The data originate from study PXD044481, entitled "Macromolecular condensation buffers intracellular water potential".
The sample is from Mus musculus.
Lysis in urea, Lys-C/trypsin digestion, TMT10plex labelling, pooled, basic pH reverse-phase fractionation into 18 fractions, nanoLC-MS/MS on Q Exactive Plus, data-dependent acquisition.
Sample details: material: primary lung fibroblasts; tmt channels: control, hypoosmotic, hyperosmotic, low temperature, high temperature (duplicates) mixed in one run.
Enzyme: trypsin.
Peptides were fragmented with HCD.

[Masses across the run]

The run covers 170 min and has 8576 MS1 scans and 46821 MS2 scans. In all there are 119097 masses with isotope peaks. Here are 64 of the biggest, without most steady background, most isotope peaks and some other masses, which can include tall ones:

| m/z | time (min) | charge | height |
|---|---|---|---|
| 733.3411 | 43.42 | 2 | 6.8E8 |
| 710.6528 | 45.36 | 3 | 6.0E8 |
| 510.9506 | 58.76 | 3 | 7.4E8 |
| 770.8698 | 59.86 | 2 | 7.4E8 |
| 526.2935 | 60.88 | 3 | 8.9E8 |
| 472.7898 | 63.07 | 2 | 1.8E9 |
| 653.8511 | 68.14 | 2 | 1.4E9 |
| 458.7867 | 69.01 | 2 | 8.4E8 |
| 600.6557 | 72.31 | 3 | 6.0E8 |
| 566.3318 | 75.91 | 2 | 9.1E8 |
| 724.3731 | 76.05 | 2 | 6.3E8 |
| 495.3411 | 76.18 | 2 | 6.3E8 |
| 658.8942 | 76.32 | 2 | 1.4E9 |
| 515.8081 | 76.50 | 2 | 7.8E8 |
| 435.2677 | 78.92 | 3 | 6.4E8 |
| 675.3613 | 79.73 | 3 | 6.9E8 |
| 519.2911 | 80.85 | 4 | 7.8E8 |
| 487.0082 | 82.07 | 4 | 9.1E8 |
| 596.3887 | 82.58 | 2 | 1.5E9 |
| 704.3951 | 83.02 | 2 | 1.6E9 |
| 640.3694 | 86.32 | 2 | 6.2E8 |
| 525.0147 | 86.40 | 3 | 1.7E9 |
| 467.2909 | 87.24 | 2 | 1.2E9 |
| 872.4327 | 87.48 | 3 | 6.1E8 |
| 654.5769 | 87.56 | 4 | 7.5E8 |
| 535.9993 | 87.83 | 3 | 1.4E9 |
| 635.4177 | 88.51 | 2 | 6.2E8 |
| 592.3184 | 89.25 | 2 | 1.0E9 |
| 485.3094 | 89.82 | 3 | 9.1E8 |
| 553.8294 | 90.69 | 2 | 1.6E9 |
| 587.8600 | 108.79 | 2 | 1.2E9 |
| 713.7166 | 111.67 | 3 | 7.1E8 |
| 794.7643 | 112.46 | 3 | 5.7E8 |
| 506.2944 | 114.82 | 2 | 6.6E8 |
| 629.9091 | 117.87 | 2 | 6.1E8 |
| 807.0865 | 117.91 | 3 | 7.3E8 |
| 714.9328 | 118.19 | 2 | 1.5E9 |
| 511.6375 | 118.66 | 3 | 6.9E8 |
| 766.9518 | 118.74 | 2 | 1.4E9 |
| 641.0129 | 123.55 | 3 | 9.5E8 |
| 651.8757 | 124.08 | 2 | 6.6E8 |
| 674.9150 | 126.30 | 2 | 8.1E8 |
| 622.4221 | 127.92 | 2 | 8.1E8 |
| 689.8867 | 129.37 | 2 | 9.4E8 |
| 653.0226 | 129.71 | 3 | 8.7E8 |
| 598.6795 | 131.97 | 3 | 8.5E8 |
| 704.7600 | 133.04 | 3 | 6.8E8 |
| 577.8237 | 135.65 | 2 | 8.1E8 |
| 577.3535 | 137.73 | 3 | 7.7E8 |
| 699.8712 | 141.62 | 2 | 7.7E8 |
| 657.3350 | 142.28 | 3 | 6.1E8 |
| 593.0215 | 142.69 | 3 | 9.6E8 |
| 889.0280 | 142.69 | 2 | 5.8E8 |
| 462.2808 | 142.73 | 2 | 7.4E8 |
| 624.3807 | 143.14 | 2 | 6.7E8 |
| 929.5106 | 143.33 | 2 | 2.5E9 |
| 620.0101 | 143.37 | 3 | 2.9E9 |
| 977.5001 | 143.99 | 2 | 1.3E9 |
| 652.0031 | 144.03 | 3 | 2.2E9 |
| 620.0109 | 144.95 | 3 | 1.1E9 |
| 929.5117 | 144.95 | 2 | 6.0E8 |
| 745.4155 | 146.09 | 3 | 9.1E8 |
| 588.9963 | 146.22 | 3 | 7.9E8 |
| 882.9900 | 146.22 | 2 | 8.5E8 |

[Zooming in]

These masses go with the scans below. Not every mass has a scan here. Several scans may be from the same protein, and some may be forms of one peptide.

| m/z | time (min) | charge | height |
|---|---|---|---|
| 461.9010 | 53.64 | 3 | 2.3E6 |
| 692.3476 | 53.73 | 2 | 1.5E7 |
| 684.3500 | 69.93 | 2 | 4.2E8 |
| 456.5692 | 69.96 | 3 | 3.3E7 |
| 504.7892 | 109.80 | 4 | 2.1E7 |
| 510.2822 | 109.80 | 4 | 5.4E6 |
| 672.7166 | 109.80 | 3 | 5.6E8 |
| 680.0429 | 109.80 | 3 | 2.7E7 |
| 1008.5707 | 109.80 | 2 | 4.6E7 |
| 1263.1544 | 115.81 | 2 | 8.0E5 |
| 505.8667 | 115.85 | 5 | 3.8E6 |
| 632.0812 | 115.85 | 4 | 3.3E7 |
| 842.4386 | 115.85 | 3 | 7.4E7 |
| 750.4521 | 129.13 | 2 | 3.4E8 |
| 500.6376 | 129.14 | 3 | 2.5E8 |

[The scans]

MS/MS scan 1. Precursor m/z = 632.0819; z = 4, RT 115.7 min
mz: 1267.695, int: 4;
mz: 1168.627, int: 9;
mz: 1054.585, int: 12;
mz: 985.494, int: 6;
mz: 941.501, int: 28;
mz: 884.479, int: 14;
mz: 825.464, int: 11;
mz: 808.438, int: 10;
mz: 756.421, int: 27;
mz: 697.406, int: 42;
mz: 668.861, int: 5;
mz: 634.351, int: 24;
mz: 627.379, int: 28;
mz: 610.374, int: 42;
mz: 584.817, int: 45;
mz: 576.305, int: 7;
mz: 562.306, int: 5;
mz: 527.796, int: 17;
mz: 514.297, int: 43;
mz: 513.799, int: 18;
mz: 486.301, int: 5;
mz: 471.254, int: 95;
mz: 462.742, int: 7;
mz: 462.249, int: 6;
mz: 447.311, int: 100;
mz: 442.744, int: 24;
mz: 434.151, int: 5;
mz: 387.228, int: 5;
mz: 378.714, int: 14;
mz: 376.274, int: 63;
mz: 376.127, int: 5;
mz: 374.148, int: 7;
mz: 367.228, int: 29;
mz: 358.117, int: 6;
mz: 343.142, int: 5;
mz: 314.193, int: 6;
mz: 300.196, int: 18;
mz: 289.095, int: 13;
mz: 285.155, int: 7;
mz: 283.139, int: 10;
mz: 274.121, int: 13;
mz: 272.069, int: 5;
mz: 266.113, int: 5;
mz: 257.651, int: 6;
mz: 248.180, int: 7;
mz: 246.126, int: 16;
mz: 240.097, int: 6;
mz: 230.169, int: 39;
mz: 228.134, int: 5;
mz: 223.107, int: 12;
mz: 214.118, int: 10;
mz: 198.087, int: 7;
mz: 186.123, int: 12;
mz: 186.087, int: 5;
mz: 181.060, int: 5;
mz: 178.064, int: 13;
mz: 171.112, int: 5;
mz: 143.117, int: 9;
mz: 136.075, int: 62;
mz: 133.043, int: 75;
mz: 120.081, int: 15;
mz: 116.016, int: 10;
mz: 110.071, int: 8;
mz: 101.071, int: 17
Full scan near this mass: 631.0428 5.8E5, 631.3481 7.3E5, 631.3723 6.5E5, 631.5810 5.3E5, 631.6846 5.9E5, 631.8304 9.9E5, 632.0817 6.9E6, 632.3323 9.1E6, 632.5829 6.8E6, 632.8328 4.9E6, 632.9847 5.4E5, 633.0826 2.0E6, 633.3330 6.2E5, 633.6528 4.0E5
Interpreted peaks: y1 (376.274) | y2 (447.311) | y3 (610.374) | y4 (697.406) | y5 (825.464) | y6 (985.494) | b1 (367.228) | b2 (514.297) | b2²⁺ (257.651) | b3 (627.379) | b3²⁺ (314.193) | b4 (756.421) | b4²⁺ (378.714) | b5 (884.479) | b5²⁺ (442.744) | b6 (941.501) | b6²⁺ (471.254) | b7 (1054.585) | b7²⁺ (527.796) | b8 (1168.627) | b8²⁺ (584.817) | b9 (1267.695) | b9²⁺ (634.351) | y5-NH3 (808.438) | b6-H2O²⁺ (462.249) | b6-NH3²⁺ (462.742) | b8-NH3²⁺ (576.305) | a2 (486.301) | int(GI-CO) (143.117) | int(GI) (171.112) | int(QG) (186.087) | int(NV-CO) (186.123) | int(NV) (214.118) | int(IN) (228.134) | int(C[Carbamidomethyl]L-CO) (246.126) | int(C[Carbamidomethyl]L) (274.121) | int(GIN) (285.155) | int(C[Carbamidomethyl]Q) (289.095) | int(C[Carbamidomethyl]QS-H2O) (358.117) | int(NVC[Carbamidomethyl]) (374.148) | int(C[Carbamidomethyl]QS) (376.127) | int(C[Carbamidomethyl]LC[Carbamidomethyl]) (434.151) | imm. Q (101.071) | imm. H (110.071) | imm. F (120.081) | imm. C(cam) (133.043) | imm. Y (136.075) | intact tag (230.169)
Candidates: {"[TMT6plex]-HFIEQGINVC[Carbamidomethyl]LC[Carbamidomethyl]QSYAK[TMT6plex]": "very strong, 99%"}
Source protein: Aspartate aminotransferase, mitochondrial (Got2, P05202)

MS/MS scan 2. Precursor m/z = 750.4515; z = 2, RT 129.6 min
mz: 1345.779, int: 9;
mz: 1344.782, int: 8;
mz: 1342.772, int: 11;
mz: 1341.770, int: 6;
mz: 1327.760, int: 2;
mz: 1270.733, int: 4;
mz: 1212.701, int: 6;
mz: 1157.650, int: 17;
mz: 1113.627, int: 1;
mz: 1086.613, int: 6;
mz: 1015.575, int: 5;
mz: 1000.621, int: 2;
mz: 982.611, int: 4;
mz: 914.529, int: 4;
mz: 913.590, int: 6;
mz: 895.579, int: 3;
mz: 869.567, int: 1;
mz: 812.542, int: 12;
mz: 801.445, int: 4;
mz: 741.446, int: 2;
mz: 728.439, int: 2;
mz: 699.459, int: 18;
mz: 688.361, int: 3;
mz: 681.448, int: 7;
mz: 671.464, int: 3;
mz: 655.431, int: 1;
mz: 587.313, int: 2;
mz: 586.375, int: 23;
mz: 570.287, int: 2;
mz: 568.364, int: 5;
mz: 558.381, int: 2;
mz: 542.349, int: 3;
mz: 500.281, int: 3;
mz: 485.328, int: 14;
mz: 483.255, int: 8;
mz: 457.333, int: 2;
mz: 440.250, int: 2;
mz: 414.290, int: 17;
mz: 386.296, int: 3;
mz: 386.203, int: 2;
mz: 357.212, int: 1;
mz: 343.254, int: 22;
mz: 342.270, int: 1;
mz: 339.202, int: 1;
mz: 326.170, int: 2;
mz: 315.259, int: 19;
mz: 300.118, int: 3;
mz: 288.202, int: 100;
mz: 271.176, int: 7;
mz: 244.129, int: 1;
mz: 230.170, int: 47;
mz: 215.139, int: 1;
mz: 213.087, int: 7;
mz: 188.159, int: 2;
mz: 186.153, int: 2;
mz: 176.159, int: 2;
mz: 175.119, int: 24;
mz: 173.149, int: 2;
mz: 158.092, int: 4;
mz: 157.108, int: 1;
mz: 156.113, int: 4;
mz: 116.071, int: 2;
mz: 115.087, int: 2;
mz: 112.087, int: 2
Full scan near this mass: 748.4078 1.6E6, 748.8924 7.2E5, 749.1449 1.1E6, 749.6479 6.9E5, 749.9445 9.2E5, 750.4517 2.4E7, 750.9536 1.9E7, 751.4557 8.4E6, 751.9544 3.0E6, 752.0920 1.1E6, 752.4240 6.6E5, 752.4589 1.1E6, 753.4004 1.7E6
Interpreted peaks: y1 (175.119) | y2 (288.202) | y4 (500.281) | y5 (587.313) | y6 (688.361) | y7 (801.445) | y8 (914.529) | y9 (1015.575) | y10 (1086.613) | y11 (1157.650) | b1 (343.254) | b2 (414.290) | b3 (485.328) | b4 (586.375) | b5 (699.459) | b6 (812.542) | b7 (913.590) | b8 (1000.621) | b10 (1212.701) | y1-H2O (157.108) | y1-NH3 (158.092) | y2-NH3 (271.176) | y3-NH3 (386.203) | y4-NH3 (483.255) | y5-NH3 (570.287) | b4-H2O (568.364) | b5-H2O (681.448) | b7-H2O (895.579) | b8-H2O (982.611) | a1 (315.259) | a2 (386.296) | a3 (457.333) | a4 (558.381) | a5 (671.464) | parent-H2O²⁺ (741.446) | int(PD) (213.087) | int(TI) (215.139) | int(AAT) (244.129) | int(SPD) (300.118) | int(PDL) (326.170) | int(AATI) (357.212) | imm. R-NH3 (112.087) | intact tag (230.170)
Candidates: {"[TMT6plex]-IAATILTSPDLR": "very strong, 99%"}
Source protein: Aspartate aminotransferase, mitochondrial (Got2, P05202)

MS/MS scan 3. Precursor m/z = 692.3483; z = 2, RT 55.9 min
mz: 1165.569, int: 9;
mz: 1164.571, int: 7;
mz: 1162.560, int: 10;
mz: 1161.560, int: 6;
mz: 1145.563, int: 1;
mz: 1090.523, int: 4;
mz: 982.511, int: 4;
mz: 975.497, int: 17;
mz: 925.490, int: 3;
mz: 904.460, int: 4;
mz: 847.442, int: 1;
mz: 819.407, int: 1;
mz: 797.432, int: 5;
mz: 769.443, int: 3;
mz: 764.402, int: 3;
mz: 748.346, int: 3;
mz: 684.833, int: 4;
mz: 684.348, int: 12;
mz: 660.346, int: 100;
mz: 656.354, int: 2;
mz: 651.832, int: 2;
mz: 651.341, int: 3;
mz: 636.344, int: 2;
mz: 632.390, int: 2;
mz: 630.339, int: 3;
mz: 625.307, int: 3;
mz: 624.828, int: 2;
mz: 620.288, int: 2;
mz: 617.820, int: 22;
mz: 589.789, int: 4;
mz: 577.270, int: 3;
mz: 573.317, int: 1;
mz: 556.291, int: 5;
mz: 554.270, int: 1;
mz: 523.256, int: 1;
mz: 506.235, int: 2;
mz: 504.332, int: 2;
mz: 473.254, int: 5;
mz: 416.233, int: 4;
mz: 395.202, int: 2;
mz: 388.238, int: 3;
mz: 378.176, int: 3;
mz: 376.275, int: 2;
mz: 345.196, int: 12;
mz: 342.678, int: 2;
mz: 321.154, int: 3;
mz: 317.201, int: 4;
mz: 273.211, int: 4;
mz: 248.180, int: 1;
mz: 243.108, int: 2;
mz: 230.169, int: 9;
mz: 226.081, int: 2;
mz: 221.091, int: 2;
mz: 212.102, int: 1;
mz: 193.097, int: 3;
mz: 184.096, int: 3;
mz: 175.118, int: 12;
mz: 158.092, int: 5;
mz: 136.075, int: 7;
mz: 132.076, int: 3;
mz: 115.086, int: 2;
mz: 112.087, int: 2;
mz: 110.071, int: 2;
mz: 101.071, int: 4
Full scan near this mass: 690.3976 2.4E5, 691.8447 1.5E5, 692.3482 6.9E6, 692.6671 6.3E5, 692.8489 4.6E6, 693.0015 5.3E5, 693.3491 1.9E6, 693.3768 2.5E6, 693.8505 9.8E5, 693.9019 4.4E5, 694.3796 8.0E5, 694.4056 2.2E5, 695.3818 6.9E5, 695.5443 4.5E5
Interpreted peaks: y1 (175.118) | y3 (395.202) | y4 (523.256) | y5 (636.344) | y6 (764.402) | b1 (345.196) | b2 (416.233) | b3 (473.254) | b4 (620.288) | b5 (748.346) | y1-NH3 (158.092) | y2-NH3 (321.154) | y3-NH3 (378.176) | y4-NH3 (506.235) | y7-CH4SO (847.442) | y8-CH4SO (904.460) | y9-CH4SO (975.497) | b4-CH4SO (556.291) | b5-CH4SO (684.348) | b6-CH4SO (797.432) | b7-CH4SO (925.490) | b8-CH4SO (982.511) | a1 (317.201) | a2 (388.238) | parent-CH4SO²⁺ (660.346) | imm. Q (101.071) | imm. R-NH3 (112.087) | imm. Y (136.075) | intact tag (230.169)
Candidates: {"[TMT6plex]-DAGM[Oxidation]QLQGYR": "very strong, 99%"}
Source protein: Aspartate aminotransferase, mitochondrial (Got2, P05202)

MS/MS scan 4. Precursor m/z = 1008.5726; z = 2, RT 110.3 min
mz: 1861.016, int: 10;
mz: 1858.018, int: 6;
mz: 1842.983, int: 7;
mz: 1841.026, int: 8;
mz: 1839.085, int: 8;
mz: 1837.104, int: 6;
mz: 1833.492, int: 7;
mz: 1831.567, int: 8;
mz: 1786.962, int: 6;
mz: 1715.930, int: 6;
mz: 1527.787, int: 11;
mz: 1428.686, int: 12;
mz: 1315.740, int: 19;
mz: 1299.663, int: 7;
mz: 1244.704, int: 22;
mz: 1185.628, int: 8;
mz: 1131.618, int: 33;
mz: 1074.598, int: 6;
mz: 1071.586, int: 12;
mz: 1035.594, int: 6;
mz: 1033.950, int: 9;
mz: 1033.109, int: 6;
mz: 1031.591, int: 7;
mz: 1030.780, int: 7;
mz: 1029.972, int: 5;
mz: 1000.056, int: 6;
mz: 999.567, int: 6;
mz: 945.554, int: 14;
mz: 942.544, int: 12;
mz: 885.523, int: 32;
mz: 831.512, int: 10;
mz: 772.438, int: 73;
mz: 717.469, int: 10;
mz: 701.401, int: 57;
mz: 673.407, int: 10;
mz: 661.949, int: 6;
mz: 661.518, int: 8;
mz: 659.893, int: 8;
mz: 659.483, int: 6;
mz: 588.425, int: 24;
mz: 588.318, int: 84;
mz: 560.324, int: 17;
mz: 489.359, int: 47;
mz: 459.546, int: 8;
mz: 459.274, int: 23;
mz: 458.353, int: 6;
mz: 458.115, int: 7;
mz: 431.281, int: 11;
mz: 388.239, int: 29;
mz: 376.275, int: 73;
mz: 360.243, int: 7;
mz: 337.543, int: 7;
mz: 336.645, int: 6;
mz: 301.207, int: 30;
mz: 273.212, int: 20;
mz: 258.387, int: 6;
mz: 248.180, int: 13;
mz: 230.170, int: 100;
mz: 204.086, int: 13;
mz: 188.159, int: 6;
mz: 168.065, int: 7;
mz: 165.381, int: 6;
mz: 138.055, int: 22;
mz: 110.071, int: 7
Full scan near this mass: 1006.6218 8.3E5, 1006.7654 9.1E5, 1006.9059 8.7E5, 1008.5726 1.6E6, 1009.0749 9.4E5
Interpreted peaks: y1 (376.275) | y2 (489.359) | y3 (588.425) | y4 (717.469) | y5 (831.512) | y6 (945.554) | y7 (1074.598) | y8 (1131.618) | y9 (1244.704) | y10 (1315.740) | y14 (1715.930) | b1 (301.207) | b2 (388.239) | b3 (459.274) | b4 (588.318) | b5 (701.401) | b6 (772.438) | b7 (885.523) | b8 (942.544) | b9 (1071.586) | b10 (1185.628) | b11 (1299.663) | b13 (1527.787) | a1 (273.212) | a2 (360.243) | a3 (431.281) | a4 (560.324) | a5 (673.407) | parent-H2O²⁺ (999.567) | parent-NH3²⁺ (1000.056) | intact tag (230.170)
Candidates: {"[TMT6plex]-ASAELALGENNEVLK[TMT6plex]": "very strong, 99%"}
Source protein: Aspartate aminotransferase, mitochondrial (Got2, P05202)

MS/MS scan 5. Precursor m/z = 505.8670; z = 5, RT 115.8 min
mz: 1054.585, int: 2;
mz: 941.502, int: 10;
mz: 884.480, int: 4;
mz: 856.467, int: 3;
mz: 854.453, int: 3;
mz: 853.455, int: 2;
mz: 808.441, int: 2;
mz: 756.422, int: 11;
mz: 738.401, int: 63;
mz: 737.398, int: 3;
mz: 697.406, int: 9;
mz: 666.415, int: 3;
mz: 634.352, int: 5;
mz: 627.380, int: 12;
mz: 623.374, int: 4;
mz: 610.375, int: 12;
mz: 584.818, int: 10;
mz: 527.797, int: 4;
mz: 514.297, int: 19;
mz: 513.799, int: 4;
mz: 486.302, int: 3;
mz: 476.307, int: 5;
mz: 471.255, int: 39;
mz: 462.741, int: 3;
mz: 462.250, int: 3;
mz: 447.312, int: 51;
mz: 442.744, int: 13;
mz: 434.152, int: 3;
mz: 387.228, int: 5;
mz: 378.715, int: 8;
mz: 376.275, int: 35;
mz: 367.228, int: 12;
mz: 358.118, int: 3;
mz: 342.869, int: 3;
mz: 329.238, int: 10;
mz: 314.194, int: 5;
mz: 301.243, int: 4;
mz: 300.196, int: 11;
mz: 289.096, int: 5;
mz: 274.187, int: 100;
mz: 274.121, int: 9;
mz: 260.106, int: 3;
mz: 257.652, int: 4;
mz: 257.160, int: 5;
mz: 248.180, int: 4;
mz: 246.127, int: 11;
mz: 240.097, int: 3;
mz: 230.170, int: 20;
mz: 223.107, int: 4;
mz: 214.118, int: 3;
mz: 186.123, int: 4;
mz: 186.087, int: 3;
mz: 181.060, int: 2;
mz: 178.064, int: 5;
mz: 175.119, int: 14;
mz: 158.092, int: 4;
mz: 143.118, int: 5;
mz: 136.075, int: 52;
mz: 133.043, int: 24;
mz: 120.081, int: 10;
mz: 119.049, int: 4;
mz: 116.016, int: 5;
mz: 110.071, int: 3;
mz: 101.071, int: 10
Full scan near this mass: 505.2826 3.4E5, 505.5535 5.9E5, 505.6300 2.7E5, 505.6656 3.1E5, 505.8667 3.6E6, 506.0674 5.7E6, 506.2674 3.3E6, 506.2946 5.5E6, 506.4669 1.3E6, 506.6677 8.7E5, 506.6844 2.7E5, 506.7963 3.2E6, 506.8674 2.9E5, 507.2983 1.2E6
Same neutral mass as scan 1, at another charge and at about the same time. The peaks in common include that scan's b7, b7²⁺, b8²⁺, b9²⁺, y1, y2, y3 and y4.
Interpreted peaks: y1 (376.275) | y2 (447.312) | y3 (610.375) | y4 (697.406) | b1 (367.228) | b2 (514.297) | b2²⁺ (257.652) | b3 (627.380) | b3²⁺ (314.194) | b4 (756.422) | b4²⁺ (378.715) | b5 (884.480) | b5²⁺ (442.744) | b6 (941.502) | b6²⁺ (471.255) | b7 (1054.585) | b7²⁺ (527.797) | b8²⁺ (584.818) | b9²⁺ (634.352) | y5-NH3 (808.441) | b6-H2O²⁺ (462.250) | b6-NH3²⁺ (462.741) | a2 (486.302) | int(QG-CO) (158.092) | int(QG) (186.087) | int(NV-CO) (186.123) | int(NV) (214.118) | int(C[Carbamidomethyl]L-CO) (246.127) | int(VC[Carbamidomethyl]) (260.106) | int(C[Carbamidomethyl]L) (274.121) | int(C[Carbamidomethyl]Q) (289.096) | int(C[Carbamidomethyl]LC[Carbamidomethyl]) (434.152) | imm. Q (101.071) | imm. H (110.071) | imm. F (120.081) | imm. C(cam) (133.043) | imm. Y (136.075) | intact tag (230.170)
Candidates: {"[TMT6plex]-HFIEQGINVC[Carbamidomethyl]LC[Carbamidomethyl]QSYAK[TMT6plex]": "very strong, 99%"}
Source protein: Aspartate aminotransferase, mitochondrial (Got2, P05202)

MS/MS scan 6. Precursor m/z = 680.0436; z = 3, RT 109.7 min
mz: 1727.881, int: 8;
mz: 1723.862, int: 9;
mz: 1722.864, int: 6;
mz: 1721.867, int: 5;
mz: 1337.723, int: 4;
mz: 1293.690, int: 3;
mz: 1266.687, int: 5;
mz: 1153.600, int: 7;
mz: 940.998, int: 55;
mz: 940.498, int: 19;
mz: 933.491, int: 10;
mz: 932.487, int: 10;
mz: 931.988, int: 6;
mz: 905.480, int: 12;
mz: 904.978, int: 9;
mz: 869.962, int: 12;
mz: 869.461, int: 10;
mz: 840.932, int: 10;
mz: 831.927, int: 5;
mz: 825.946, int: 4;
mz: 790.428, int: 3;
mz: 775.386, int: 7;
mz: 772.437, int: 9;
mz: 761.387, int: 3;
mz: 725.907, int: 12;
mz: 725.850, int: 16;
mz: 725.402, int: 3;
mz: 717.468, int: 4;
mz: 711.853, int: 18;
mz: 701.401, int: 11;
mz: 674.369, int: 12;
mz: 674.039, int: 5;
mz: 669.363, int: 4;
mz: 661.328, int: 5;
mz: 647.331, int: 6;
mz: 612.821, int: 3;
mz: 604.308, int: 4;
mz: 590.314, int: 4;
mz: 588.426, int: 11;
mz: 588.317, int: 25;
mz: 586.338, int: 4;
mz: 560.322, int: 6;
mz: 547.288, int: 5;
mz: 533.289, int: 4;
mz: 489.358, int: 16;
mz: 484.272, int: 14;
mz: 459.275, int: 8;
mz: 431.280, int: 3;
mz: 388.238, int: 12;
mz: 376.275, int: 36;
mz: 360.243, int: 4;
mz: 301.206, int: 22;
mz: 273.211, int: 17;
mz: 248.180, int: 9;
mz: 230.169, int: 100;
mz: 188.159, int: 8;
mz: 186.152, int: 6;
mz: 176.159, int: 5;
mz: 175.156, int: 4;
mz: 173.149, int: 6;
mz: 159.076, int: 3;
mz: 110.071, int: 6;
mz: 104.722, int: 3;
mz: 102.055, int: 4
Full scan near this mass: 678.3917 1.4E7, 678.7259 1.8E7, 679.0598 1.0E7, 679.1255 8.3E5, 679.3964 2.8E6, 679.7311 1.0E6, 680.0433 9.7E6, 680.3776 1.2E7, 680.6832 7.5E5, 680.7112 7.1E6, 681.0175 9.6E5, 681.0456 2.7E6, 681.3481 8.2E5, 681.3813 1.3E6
Relative to scan 4, the neutral mass is about 21.98 Da heavier. Shared peaks include that scan's b3, b4, b5, b6, y1, y2, y3 and y4. Moved by the same mass: scan 4's y8 to 1153.600, y9 to 1266.687, y10 to 1337.723.
Interpreted peaks: y1 (376.275) | y2 (489.358) | y3 (588.426) | y4 (717.468) | y8 (1153.600) | y9 (1266.687) | y10 (1337.723) | y10²⁺ (669.363) | y11²⁺ (725.907) | y12²⁺ (790.428) | y13²⁺ (825.946) | y14²⁺ (869.461) | b1 (301.206) | b2 (388.238) | b3 (459.275) | b4 (588.317) | b5 (701.401) | b6 (772.437) | a1 (273.211) | a2 (360.243) | a3 (431.280) | a4 (560.322) | parent-H2O³⁺ (674.039) | parent-NH3³⁺ (674.369) | imm. E (102.055) | intact tag (230.169) | y14²⁺ isotope (869.962)
Candidates: {"[TMT6plex]-ASAELALGENNEVLK[TMT6plex] with a sodium ion in place of a proton (+21.982 Da); the site is not settled": "strong, 90%"}
Source protein: Aspartate aminotransferase, mitochondrial (Got2, P05202)

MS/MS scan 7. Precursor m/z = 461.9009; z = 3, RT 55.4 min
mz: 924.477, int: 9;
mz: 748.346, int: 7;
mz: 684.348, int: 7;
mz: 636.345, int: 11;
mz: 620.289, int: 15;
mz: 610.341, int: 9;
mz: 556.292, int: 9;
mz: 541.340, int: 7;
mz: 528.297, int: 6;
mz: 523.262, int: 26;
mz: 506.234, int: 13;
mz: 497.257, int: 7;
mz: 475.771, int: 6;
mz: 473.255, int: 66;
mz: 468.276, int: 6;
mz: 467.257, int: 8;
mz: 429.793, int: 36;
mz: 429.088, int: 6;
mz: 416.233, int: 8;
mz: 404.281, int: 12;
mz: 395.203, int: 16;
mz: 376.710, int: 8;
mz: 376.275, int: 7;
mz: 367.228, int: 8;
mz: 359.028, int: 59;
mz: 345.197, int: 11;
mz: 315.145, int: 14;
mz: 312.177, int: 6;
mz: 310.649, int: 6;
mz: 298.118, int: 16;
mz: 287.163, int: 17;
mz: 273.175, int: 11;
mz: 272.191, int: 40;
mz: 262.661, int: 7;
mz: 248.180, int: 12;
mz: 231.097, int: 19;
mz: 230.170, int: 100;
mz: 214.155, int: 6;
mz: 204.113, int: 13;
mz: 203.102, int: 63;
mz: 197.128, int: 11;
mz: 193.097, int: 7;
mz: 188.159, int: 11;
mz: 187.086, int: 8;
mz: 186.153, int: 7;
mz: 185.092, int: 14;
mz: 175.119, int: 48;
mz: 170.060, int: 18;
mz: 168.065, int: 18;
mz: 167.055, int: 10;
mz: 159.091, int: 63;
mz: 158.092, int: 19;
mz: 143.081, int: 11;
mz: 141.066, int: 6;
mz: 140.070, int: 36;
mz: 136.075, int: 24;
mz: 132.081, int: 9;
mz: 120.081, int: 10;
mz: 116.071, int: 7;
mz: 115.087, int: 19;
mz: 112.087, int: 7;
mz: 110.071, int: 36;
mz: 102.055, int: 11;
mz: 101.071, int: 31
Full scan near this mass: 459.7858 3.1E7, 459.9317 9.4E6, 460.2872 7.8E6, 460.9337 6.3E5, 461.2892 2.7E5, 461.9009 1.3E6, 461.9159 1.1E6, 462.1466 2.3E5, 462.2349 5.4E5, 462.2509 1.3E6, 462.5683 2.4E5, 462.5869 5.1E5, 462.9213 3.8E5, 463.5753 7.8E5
The same neutral mass as scan 3, in a different charge state. Recurring here: that scan's b2, b3, b4, b5, y1, y3, y4 and y5.
Interpreted peaks: y1 (175.119) | y3 (395.203) | y4 (523.262) | y5 (636.345) | b1 (345.197) | b2 (416.233) | b3 (473.255) | b4 (620.289) | b5 (748.346) | y1-NH3 (158.092) | y4-NH3 (506.234) | b4-CH4SO (556.292) | b5-CH4SO (684.348) | imm. Q (101.071) | imm. R-NH3 (112.087) | imm. Y (136.075) | intact tag (230.170)
Candidates: {"[TMT6plex]-DAGM[Oxidation]QLQGYR": "very strong, 99%"}
Source protein: Aspartate aminotransferase, mitochondrial (Got2, P05202)

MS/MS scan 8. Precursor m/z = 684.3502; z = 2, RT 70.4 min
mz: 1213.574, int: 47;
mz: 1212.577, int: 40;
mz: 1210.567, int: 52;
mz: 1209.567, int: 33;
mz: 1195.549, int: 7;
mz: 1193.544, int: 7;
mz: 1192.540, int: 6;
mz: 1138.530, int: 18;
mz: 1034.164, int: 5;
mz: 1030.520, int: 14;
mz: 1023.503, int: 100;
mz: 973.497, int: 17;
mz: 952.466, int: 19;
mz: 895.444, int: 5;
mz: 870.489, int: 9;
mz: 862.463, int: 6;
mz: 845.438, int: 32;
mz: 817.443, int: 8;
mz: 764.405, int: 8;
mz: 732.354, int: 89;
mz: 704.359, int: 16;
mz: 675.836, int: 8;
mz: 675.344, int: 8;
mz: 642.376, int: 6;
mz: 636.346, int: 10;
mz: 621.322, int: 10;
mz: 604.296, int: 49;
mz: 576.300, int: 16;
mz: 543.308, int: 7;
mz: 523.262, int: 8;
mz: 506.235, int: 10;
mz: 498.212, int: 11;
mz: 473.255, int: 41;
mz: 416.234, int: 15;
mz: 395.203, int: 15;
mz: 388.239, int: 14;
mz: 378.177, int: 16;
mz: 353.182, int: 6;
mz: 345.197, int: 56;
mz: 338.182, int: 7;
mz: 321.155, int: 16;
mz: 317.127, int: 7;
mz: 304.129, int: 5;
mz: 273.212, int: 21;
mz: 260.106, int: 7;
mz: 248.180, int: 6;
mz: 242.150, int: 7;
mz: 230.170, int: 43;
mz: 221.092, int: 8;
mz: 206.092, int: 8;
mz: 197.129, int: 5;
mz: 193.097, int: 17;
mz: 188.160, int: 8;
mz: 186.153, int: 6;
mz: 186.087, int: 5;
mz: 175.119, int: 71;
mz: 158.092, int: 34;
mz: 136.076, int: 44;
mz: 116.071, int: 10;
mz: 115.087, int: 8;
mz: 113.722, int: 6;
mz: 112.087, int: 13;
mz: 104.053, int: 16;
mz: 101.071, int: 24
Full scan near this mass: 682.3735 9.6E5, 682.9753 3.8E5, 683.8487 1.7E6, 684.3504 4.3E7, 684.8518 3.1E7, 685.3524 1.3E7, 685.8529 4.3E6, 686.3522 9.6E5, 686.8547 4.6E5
Against scan 7, this peptide measures about 16.00 Da lighter. Shared peaks include scan 7's b1, b2, b3, y1, y3, y4 and y5. Moved by the same mass: that scan's b4 to 604.296, b5 to 732.354.
Interpreted peaks: y1 (175.119) | y2 (338.182) | y3 (395.203) | y4 (523.262) | y5 (636.346) | y6 (764.405) | y7 (895.444) | y8 (952.466) | y9 (1023.503) | b1 (345.197) | b2 (416.234) | b3 (473.255) | b4 (604.296) | b5 (732.354) | b6 (845.438) | b7 (973.497) | b8 (1030.520) | y1-NH3 (158.092) | y2-NH3 (321.155) | y3-NH3 (378.177) | y4-NH3 (506.235) | a2 (388.239) | a4 (576.300) | a5 (704.359) | a6 (817.443) | parent-H2O²⁺ (675.344) | parent-NH3²⁺ (675.836) | int(QG) (186.087) | int(GY-CO) (193.097) | int(GY) (221.092) | int(QL) (242.150) | int(MQ) (260.106) | int(GMQ) (317.127) | imm. Q (101.071) | imm. M (104.053) | imm. R-NH3 (112.087) | imm. Y (136.076) | intact tag (230.170)
Candidates: {"[TMT6plex]-DAGMQLQGYR": "very strong, 99%"}
Source protein: Aspartate aminotransferase, mitochondrial (Got2, P05202)

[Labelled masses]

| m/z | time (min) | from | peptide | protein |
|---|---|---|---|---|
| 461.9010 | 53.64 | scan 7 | [TMT6plex]-DAGM[Oxidation]QLQGYR | Got2 |
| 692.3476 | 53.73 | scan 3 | [TMT6plex]-DAGM[Oxidation]QLQGYR | Got2 |
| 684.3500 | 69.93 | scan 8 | [TMT6plex]-DAGMQLQGYR | Got2 |
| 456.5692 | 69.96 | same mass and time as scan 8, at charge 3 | [TMT6plex]-DAGMQLQGYR | Got2 |
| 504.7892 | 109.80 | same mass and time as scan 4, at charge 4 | [TMT6plex]-ASAELALGENNEVLK[TMT6plex] | Got2 |
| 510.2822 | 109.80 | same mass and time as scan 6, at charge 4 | [TMT6plex]-ASAELALGENNEVLK[TMT6plex] + a sodium ion in place of a proton (+21.982 Da) (site open) | Got2 |
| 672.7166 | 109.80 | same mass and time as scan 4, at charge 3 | [TMT6plex]-ASAELALGENNEVLK[TMT6plex] | Got2 |
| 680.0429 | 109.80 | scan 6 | [TMT6plex]-ASAELALGENNEVLK[TMT6plex] plus a sodium ion in place of a proton (+21.982 Da), site not determined | Got2 |
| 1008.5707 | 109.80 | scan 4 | [TMT6plex]-ASAELALGENNEVLK[TMT6plex] | Got2 |
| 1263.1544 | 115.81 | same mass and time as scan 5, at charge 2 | [TMT6plex]-HFIEQGINVC[Carbamidomethyl]LC[Carbamidomethyl]QSYAK[TMT6plex] | Got2 |
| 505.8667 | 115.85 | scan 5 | [TMT6plex]-HFIEQGINVC[Carbamidomethyl]LC[Carbamidomethyl]QSYAK[TMT6plex] | Got2 |
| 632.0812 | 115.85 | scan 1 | [TMT6plex]-HFIEQGINVC[Carbamidomethyl]LC[Carbamidomethyl]QSYAK[TMT6plex] | Got2 |
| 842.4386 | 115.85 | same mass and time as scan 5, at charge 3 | [TMT6plex]-HFIEQGINVC[Carbamidomethyl]LC[Carbamidomethyl]QSYAK[TMT6plex] | Got2 |
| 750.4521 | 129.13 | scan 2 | [TMT6plex]-IAATILTSPDLR | Got2 |
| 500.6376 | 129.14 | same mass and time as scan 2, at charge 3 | [TMT6plex]-IAATILTSPDLR | Got2 |

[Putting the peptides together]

- Scans 1, 2, 3, 4, 5, 6, 7 and 8: 4 peptides of Aspartate aminotransferase, mitochondrial (Got2, P05202). These scans cover residues 108-122, 171-180, 263-279 and 326-337 of its 430 residues.